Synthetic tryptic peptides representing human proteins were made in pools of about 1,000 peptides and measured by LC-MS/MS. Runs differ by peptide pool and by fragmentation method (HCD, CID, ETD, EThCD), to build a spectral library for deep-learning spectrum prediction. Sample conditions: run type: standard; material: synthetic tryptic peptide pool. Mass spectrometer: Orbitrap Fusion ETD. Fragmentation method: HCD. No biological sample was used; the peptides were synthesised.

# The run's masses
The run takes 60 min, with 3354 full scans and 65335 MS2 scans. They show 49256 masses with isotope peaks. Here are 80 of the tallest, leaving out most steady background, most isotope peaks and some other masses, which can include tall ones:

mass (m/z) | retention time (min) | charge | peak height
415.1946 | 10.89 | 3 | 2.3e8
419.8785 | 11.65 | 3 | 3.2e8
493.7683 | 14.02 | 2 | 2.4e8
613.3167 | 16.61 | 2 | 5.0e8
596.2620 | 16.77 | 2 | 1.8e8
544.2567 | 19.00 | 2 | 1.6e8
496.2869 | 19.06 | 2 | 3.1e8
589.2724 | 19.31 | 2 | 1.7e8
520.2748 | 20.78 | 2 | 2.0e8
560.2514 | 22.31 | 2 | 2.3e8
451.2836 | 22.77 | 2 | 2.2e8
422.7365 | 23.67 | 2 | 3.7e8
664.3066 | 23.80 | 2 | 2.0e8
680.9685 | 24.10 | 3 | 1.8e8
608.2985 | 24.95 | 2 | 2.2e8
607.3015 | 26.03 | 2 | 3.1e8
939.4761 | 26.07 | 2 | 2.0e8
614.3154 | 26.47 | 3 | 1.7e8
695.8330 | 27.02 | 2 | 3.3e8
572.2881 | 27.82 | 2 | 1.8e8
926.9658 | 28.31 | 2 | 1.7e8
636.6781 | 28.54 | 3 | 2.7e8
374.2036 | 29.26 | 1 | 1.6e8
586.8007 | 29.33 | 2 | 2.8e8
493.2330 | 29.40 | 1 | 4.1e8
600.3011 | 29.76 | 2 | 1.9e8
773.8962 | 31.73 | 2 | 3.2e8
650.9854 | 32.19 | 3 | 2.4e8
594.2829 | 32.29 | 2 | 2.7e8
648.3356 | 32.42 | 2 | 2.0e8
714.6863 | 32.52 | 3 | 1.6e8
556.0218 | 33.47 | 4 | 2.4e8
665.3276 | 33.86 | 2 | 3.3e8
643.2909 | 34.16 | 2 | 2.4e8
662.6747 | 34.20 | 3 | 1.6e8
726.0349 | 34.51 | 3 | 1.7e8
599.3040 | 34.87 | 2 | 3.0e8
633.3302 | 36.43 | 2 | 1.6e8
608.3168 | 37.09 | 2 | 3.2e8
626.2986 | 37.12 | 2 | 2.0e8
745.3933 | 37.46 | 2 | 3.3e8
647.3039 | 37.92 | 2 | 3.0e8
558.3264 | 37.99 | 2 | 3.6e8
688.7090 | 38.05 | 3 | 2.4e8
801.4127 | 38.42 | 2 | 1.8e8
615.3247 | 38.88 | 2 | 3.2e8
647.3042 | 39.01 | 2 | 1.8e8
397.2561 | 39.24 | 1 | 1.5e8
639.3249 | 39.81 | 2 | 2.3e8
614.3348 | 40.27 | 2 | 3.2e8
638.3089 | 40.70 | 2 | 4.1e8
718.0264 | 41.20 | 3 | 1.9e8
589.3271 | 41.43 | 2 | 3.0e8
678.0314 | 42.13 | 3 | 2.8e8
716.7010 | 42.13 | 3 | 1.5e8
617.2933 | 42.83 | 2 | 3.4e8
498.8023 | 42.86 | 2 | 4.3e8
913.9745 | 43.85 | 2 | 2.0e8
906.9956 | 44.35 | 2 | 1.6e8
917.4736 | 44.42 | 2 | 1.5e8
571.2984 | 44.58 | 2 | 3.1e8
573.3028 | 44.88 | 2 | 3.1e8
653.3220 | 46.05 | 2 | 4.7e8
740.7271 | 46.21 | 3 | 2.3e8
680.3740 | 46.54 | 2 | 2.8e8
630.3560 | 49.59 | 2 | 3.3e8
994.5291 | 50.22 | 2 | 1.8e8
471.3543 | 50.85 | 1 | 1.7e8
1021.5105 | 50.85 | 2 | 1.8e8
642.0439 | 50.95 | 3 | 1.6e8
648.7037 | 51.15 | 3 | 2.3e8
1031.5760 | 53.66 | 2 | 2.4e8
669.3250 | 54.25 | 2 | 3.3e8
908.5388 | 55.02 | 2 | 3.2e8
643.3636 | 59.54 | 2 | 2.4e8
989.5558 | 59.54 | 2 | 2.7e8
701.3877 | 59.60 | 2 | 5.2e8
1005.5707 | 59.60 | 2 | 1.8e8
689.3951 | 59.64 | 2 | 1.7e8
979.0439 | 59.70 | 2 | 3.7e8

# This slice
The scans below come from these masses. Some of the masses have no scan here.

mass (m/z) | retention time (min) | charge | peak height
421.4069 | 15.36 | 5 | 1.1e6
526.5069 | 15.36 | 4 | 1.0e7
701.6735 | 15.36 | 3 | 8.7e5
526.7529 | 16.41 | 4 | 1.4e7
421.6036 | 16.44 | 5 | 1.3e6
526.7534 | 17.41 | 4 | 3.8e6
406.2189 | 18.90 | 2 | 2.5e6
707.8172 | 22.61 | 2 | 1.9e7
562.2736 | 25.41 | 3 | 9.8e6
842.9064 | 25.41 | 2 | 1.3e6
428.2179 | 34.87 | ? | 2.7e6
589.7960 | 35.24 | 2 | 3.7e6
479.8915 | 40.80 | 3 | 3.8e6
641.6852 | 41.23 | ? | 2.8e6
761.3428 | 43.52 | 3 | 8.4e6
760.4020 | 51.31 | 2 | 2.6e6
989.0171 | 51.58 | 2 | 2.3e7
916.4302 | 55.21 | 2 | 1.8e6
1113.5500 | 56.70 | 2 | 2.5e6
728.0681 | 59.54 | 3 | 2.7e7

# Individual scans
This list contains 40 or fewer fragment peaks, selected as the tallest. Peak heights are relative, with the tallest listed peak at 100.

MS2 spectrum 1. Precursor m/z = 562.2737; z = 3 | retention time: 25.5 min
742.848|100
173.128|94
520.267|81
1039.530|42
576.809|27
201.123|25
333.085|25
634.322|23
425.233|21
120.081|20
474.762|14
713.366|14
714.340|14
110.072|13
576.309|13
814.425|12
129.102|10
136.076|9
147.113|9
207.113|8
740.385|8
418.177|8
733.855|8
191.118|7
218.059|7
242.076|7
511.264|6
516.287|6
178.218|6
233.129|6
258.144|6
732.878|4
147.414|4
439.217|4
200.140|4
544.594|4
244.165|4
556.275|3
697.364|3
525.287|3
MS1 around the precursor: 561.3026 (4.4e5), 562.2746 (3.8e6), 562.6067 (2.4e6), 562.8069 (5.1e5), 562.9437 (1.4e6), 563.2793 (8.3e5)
Peptide matches:
1. SLGC[+57.0215]DLPQTHSLSNR	confident, 99%
Labelled peaks:
ion	m/z
H immonium	110.072
a2	173.128
b2	201.123
internal GC[+57.0215]	218.059
b3	258.144
internal GC[+57.0215]D	333.085
b4	418.177
y9-H2O^2+	511.264
y9^2+	520.267
parent-H2O^3+	556.275
y5	576.309
y10^2+	576.809
y11^2+	634.322
y6	713.366
y12^2+	714.340
y13^2+	742.848
y7	814.425
y9	1039.530

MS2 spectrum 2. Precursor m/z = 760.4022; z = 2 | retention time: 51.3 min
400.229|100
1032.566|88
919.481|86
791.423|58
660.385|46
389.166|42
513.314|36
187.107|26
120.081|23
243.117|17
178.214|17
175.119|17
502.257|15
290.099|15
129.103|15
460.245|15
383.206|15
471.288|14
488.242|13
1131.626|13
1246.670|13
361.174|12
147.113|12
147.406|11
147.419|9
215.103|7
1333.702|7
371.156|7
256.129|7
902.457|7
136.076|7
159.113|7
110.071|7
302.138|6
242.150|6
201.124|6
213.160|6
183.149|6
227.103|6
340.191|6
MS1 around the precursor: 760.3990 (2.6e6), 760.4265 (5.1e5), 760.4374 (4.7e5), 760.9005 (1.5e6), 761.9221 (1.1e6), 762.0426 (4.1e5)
Peptide matches:
1. VSSDVLQMFLPQR	confident, 99%
Labelled peaks:
ion	m/z
F immonium	120.081
a2	159.113
y1	175.119
b2	187.107
internal VL	213.160
internal DV	215.103
internal LQ	242.150
b3-H2O	256.129
internal SSD	290.099
internal SDV	302.138
a4	361.174
b4-H2O	371.156
y3-NH3	383.206
b4	389.166
y3	400.229
y7^2+	460.245
y4	513.314
y5	660.385
y6	791.423
y7-NH3	902.457
y7	919.481
y8	1032.566
y9	1131.626
y10	1246.670
y11	1333.702

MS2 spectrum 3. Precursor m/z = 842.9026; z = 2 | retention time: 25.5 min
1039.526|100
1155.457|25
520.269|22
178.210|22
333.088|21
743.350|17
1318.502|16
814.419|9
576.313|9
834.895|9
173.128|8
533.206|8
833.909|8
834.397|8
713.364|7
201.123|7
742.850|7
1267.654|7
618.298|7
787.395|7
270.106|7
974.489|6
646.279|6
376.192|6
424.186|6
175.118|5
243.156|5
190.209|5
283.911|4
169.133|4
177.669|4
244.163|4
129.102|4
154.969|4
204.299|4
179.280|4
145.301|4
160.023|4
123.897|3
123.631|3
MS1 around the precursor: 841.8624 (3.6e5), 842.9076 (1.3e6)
Same neutral mass as scan 1, at another charge and at about the same time. Recurring here: scan 1's b2, y5, y6, y7, y9, y9^2+ and y13^2+.
Peptide matches:
1. SLGC[+57.0215]DLPQTHSLSNR	probable, 90%
Labelled peaks:
ion	m/z
a2	173.128
y1	175.118
b2	201.123
internal GC[+57.0215]D	333.088
y3	376.192
y9^2+	520.269
b5	533.206
y5	576.313
a6	618.298
b6	646.279
y6	713.364
y13^2+	742.850
b7	743.350
y7	814.419
parent-H2O^2+	833.909
parent-NH3^2+	834.397
parent-NH3^2+ M+1	834.895
y9	1039.526
y11	1267.654

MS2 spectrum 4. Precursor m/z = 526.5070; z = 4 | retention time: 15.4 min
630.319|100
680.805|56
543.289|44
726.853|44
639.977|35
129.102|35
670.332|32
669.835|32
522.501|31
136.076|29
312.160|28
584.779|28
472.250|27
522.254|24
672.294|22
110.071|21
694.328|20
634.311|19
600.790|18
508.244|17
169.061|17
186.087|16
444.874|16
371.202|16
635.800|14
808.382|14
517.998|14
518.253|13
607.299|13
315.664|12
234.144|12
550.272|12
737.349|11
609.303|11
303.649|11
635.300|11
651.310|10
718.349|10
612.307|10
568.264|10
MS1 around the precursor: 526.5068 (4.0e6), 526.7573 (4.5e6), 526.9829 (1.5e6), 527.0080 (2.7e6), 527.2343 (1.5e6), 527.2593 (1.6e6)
Peptide matches:
1. GQKSSYNGLHQC[+57.0215]LSATHSK	confident, 99%
Labelled peaks:
ion	m/z
H immonium	110.071
y1-H2O	129.102
Y immonium	136.076
b2-NH3	169.061
b2	186.087
y2	234.144
y6^2+	315.664
y3	371.202
y4	472.250
parent-NH3^4+	522.254
parent-NH3^4+ M+1	522.501
y5	543.289
y15^3+	568.264
y10^2+	584.779
b11^2+	600.790
y6-H2O	612.307
y6	630.319
y17^3+	639.977
b6	651.310
y12^2+	669.835
y12^2+ M+1	670.332
b12-NH3^2+	672.294
b12^2+	680.805
y13-NH3^2+	718.349
y13^2+	726.853
b13^2+	737.349
y14^2+	808.382

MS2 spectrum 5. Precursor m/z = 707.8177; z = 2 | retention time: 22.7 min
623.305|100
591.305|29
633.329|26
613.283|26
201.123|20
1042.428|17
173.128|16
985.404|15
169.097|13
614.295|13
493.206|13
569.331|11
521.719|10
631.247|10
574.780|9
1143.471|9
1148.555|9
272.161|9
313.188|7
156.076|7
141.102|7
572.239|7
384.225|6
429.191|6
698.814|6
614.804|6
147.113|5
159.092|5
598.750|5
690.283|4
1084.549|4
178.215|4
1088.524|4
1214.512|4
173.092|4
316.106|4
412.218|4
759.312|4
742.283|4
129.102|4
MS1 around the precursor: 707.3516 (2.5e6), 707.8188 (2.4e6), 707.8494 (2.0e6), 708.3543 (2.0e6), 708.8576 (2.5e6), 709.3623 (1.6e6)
Peptide matches:
1. SLATGPEQSDIC[+57.0215]H	confident, 99%
Labelled peaks:
ion	m/z
y1	156.076
a2	173.128
b2	201.123
b3	272.161
y2	316.106
b5-H2O	412.218
y3	429.191
y8^2+	493.206
y9^2+	521.719
y10^2+	572.239
y11-H2O^2+	598.750
y5	631.247
parent-H2O^2+	698.814
y6-NH3	742.283
y6	759.312
y8	985.404
y9	1042.428
y10	1143.471
y11	1214.512

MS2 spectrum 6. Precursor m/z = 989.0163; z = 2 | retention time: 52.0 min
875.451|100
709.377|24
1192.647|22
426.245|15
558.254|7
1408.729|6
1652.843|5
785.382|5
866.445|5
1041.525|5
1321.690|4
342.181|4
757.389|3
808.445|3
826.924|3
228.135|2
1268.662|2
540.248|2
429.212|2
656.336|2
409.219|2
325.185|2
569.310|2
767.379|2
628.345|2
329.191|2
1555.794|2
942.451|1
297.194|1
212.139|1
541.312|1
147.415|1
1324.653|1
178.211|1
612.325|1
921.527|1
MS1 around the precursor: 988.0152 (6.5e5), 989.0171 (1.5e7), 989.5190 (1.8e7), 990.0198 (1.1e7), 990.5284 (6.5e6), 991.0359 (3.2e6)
Peptide matches:
1. GGLPPFSEPSSLVPWPPGR	confident, 99%
Labelled peaks:
ion	m/z
b3	228.135
a4	297.194
b4	325.185
y3	329.191
internal PPF	342.181
y4-NH3	409.219
y4	426.245
internal PPFS	429.212
a6	541.312
internal PPFSE	558.254
b6	569.310
y5	612.325
a7	628.345
b7	656.336
y6	709.377
a8	757.389
b8	785.382
y7	808.445
y15^2+	826.924
y16-H2O^2+	866.445
y16^2+	875.451
y8	921.527
y11	1192.647
b13	1268.662
y12	1321.690
y13	1408.729
y14	1555.794
y15	1652.843

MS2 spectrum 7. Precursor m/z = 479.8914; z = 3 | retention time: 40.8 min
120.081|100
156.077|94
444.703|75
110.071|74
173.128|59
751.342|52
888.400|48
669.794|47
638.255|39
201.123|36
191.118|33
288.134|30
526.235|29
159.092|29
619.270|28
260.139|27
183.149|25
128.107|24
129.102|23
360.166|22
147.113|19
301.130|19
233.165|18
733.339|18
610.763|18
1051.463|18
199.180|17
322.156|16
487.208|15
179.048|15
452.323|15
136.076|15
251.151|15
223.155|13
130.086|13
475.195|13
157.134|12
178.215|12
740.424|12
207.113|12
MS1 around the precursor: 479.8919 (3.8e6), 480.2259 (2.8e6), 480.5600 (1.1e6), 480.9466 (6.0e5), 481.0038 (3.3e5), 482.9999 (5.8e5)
Peptide matches:
1. VTWYHLYDGFH	confident, 99%
Labelled peaks:
ion	m/z
H immonium	110.071
F immonium	120.081
Y immonium	136.076
y1	156.077
W immonium	159.092
a2	173.128
b2	201.123
internal HL-CO	223.155
internal HL	251.151
internal TW-CO	260.139
internal TW	288.134
internal YH	301.130
y3	360.166
y7^2+	444.703
y4	475.195
internal WYH	487.208
y8^2+	526.235
y9^2+	619.270
y5	638.255
y10^2+	669.794
y6	751.342
y7	888.400
y8	1051.463

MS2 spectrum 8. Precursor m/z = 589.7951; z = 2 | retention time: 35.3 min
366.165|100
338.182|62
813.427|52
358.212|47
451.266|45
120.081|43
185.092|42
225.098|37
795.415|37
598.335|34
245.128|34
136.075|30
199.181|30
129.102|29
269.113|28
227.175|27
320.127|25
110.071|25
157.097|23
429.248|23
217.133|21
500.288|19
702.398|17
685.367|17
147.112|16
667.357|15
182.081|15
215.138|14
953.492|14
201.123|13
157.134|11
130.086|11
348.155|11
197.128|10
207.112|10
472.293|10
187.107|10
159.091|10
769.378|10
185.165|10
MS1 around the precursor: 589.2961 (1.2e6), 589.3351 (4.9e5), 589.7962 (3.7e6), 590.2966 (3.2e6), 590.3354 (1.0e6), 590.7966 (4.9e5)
Peptide matches:
1. SHLIFSQPSY	confident, 99%
Labelled peaks:
ion	m/z
H immonium	110.071
F immonium	120.081
Y immonium	136.075
internal PS-CO	157.097
y1	182.081
internal PS	185.092
internal LI-CO	199.181
b2	225.098
internal LI	227.175
y2	269.113
b3	338.182
y3-H2O	348.155
y3	366.165
b4	451.266
b5	598.335
b6-H2O	667.357
b6	685.367
b7-H2O	795.415
b7	813.427

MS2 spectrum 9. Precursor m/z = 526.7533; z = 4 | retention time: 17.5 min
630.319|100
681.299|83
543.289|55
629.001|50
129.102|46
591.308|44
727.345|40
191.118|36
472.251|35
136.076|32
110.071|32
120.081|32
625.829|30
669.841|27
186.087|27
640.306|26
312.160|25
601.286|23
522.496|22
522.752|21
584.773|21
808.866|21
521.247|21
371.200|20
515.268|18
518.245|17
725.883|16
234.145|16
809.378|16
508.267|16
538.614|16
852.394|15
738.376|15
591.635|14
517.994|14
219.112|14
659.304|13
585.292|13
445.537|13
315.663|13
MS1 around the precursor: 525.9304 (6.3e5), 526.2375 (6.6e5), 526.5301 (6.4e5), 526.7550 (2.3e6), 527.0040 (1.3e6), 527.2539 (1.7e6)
Against scan 4, the neutral mass is about 0.99 Da heavier. Recurring here: scan 4's y2, y3, y4, y5, y6, y6^2+, y10^2+ and y12^2+. Moved by the same mass, divided by the ion's charge: scan 4's b11^2+ to 601.286, b12^2+ to 681.299, y13^2+ to 727.345, y14^2+ to 808.866, y17^3+ to 640.306.
Peptide matches:
1. GQKSSYN[+0.9840]GLHQC[+57.0215]LSATHSK	probable, 95%
Labelled peaks:
ion	m/z
H immonium	110.071
y1-H2O	129.102
Y immonium	136.076
b2	186.087
y2	234.145
y6^2+	315.663
y3	371.200
y4	472.251
b14^3+	521.247
parent-NH3^4+	522.496
parent-NH3^4+ M+1	522.752
y5	543.289
y10^2+	584.773
b11^2+	601.286
y6	630.319
y17^3+	640.306
y12^2+	669.841
b12^2+	681.299
y13^2+	727.345
y14^2+	808.866
y14^2+ M+1	809.378
y15^2+	852.394

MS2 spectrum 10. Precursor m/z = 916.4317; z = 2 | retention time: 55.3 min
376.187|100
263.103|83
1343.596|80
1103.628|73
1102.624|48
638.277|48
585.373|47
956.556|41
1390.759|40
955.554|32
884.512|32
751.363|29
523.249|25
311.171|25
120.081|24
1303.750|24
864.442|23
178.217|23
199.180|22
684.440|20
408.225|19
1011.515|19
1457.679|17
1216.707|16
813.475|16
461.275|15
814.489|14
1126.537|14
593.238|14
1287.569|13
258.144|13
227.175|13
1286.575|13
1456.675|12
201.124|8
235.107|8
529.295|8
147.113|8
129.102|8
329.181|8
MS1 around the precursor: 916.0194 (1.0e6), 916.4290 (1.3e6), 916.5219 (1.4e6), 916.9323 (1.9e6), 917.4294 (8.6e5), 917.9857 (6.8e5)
Peptide matches:
1. FDLIGC[+57.0215]DFLIDDNFK	confident, 99%
Labelled peaks:
ion	m/z
F immonium	120.081
y1-H2O	129.102
y1	147.113
internal LI-CO	199.180
internal LI	227.175
a2	235.107
b2	263.103
b3	376.187
y3	408.225
y4	523.249
y5	638.277
y6	751.363
y7	864.442
y8	1011.515
y9	1126.537
y10	1286.575
y10 M+1	1287.569
y11	1343.596
y12	1456.675
y12 M+1	1457.679

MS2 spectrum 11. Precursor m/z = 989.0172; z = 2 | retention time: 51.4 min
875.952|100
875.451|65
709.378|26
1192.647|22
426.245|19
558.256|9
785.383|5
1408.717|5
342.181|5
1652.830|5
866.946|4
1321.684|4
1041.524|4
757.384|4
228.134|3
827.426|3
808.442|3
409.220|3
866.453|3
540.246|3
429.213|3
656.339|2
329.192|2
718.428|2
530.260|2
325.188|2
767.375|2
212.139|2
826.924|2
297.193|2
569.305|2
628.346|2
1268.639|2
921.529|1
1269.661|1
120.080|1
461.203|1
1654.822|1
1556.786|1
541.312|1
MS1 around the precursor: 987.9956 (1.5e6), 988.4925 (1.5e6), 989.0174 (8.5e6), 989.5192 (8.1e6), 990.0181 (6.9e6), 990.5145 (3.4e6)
The same precursor as scan 6. Recurring here: that scan's y7, y8, y11, y12, y13, y15, y15^2+ and y16^2+.
Peptide matches:
1. GGLPPFSEPSSLVPWPPGR	confident, 99%
Labelled peaks:
ion	m/z
F immonium	120.080
b3	228.134
a4	297.193
b4	325.188
y3	329.192
internal PPF	342.181
y4-NH3	409.220
y4	426.245
internal PPFS	429.213
internal PFSE	461.203
a6	541.312
internal PPFSE	558.256
b6	569.305
a7	628.346
b7	656.339
y6	709.378
a8	757.384
b8-H2O	767.375
b8	785.383
y7	808.442
y15^2+	826.924
y15^2+ M+1	827.426
y16-H2O^2+	866.453
y16-NH3^2+	866.946
y16^2+	875.451
y16^2+ M+1	875.952
y8	921.529
y11	1192.647
b13	1268.639
b13 M+1	1269.661
y12	1321.684
y13	1408.717
y15	1652.830

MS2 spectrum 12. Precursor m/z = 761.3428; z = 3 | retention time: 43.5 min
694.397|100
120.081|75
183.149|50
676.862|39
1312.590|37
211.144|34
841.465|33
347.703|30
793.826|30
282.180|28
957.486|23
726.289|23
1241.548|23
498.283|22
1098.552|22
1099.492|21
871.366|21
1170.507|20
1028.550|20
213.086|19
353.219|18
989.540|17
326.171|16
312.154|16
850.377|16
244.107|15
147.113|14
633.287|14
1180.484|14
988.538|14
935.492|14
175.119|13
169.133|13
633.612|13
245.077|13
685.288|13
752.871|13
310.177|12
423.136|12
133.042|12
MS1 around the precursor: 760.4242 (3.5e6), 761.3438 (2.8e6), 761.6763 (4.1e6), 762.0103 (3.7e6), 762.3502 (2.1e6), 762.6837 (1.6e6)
Peptide matches:
1. QPGC[+57.0215]SNVC[+57.0215]FDEFFPVSHVR	probable, 90%
Labelled peaks:
ion	m/z
F immonium	120.081
C(cam) immonium	133.042
y1	175.119
y6^2+	347.703
internal C[+57.0215]FD	423.136
y4	498.283
y6	694.397
b7-NH3	726.289
y7	841.465
y8	988.538

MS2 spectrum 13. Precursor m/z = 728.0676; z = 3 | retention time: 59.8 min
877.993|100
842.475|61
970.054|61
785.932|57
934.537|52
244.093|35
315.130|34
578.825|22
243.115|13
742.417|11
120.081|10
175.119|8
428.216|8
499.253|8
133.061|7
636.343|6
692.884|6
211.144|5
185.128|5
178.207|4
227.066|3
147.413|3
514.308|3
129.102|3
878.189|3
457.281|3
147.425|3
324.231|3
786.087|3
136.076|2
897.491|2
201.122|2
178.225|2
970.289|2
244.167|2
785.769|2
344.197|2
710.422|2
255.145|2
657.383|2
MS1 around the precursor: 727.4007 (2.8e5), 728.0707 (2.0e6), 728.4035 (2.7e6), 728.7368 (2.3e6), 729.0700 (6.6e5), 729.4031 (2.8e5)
Peptide matches:
1. DQALAISVLDELPRELFPR	confident, 99%
Labelled peaks:
ion	m/z
F immonium	120.081
y1	175.119
internal AL	185.128
internal IS	201.122
internal LP	211.144
b2-NH3	227.066
b2	244.093
y2-NH3	255.145
b3	315.130
b4	428.216
b5	499.253
y8^2+	514.308
y9^2+	578.825
y10^2+	636.343
y11^2+	692.884
y12^2+	742.417
y13^2+	785.932
y14^2+	842.475
y15^2+	877.993
y7-NH3	897.491
y16^2+	934.537
y17^2+	970.054

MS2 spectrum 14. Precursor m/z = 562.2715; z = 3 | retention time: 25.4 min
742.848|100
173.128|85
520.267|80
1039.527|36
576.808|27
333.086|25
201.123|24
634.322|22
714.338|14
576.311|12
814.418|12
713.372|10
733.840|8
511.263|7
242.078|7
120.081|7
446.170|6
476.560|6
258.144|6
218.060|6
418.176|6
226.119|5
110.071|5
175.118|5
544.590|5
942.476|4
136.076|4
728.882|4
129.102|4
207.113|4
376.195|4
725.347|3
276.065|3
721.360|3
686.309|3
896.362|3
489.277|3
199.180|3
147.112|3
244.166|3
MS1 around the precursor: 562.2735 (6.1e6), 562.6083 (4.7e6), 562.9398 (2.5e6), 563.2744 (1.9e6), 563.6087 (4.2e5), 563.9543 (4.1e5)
Same neutral mass as scan 3, in a different charge state and at about the same time. Recurring here: that scan's y1, y3, y5, y6, y7, y9, y9^2+ and y13^2+.
Peptide matches:
1. SLGC[+57.0215]DLPQTHSLSNR	probable, 90%
Labelled peaks:
ion	m/z
H immonium	110.071
a2	173.128
y1	175.118
b2	201.123
internal GC[+57.0215]	218.060
internal PQ	226.119
b3	258.144
internal C[+57.0215]D	276.065
internal GC[+57.0215]D	333.086
y3	376.195
b4	418.176
internal LGC[+57.0215]D	446.170
y12^3+	476.560
y4	489.277
y9-H2O^2+	511.263
y9^2+	520.267
y5	576.311
y10^2+	576.808
y11^2+	634.322
y6	713.372
y12^2+	714.338
y13-H2O^2+	733.840
y13^2+	742.848
y7	814.418
y8	942.476
y9	1039.527

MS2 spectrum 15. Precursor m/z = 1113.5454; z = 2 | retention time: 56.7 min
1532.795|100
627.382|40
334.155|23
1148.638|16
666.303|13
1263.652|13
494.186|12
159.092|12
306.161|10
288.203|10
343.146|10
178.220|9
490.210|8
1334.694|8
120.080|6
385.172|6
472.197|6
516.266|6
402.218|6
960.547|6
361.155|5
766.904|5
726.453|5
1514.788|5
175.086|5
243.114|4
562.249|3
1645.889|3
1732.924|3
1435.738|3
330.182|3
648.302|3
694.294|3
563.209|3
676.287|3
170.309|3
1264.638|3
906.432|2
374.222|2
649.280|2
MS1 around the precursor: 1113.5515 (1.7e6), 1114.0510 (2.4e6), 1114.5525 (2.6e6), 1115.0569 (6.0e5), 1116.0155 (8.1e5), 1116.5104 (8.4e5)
Peptide matches:
1. FWC[+57.0215]SLPTADTSSFVPLELR	confident, 99%
Labelled peaks:
ion	m/z
F immonium	120.080
W immonium	159.092
y2	288.203
a2	306.161
b2	334.155
internal C[+57.0215]SL-H2O	343.146
internal C[+57.0215]SL	361.155
internal PTAD	385.172
b3	494.186
b4-H2O	563.209
y5	627.382
a5	666.303
b5-H2O	676.287
b5	694.294
y6	726.453
y14^2+	766.904
y8	960.547
y10	1148.638
y11	1263.652
y11 M+1	1264.638
y12	1334.694
y13	1435.738
y14-H2O	1514.788
y14	1532.795
y15	1645.889
y16	1732.924

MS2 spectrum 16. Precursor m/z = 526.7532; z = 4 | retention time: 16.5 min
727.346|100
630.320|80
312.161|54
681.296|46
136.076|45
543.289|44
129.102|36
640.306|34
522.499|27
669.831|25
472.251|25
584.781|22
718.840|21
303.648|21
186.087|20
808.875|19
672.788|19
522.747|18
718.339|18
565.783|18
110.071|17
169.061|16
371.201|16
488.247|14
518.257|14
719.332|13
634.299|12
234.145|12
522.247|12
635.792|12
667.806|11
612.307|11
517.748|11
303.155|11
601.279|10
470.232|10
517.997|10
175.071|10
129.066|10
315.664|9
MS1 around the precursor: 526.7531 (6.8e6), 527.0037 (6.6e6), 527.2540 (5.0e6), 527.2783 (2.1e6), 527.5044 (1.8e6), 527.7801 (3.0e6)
Same precursor as scan 9. Shared peaks include that scan's y5, y6, y6^2+, y10^2+, y12^2+, y13^2+, y14^2+ and y17^3+.
Peptide matches:
1. GQKSSYN[+0.9840]GLHQC[+57.0215]LSATHSK	confident, 98%
Labelled peaks:
ion	m/z
H immonium	110.071
y1-H2O	129.102
Y immonium	136.076
b2-NH3	169.061
internal SS	175.071
b2	186.087
y2	234.145
y6^2+	315.664
y3	371.201
b5-H2O	470.232
y4	472.251
b5	488.247
parent-H2O^4+	522.247
parent-NH3^4+	522.499
parent-NH3^4+ M+1	522.747
y5	543.289
y10^2+	584.781
b11^2+	601.279
y6-H2O	612.307
y6	630.320
y17^3+	640.306
y12^2+	669.831
b12-NH3^2+	672.788
b12^2+	681.296
y13-H2O^2+	718.339
y13-NH3^2+	718.840
y13-NH3^2+ M+1	719.332
y13^2+	727.346
y14^2+	808.875

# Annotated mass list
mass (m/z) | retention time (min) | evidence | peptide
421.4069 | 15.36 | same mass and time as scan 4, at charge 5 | GQKSSYNGLHQC[+57.0215]LSATHSK
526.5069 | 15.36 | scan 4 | GQKSSYNGLHQC[+57.0215]LSATHSK
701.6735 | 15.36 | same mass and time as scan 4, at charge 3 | GQKSSYNGLHQC[+57.0215]LSATHSK
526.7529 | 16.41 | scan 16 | GQKSSYN[+0.9840]GLHQC[+57.0215]LSATHSK
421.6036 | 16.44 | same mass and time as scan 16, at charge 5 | GQKSSYN[+0.9840]GLHQC[+57.0215]LSATHSK
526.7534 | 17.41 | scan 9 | GQKSSYN[+0.9840]GLHQC[+57.0215]LSATHSK
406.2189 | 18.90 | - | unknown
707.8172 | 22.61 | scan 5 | SLATGPEQSDIC[+57.0215]H
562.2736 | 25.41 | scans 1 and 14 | SLGC[+57.0215]DLPQTHSLSNR
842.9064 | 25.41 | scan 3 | SLGC[+57.0215]DLPQTHSLSNR
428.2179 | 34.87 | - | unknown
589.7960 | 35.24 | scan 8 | SHLIFSQPSY
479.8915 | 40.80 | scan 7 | VTWYHLYDGFH
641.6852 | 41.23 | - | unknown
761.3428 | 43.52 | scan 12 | QPGC[+57.0215]SNVC[+57.0215]FDEFFPVSHVR
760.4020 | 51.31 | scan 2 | VSSDVLQMFLPQR
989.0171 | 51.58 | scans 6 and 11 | GGLPPFSEPSSLVPWPPGR
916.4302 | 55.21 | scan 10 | FDLIGC[+57.0215]DFLIDDNFK
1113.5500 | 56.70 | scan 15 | FWC[+57.0215]SLPTADTSSFVPLELR
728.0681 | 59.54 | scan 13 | DQALAISVLDELPRELFPR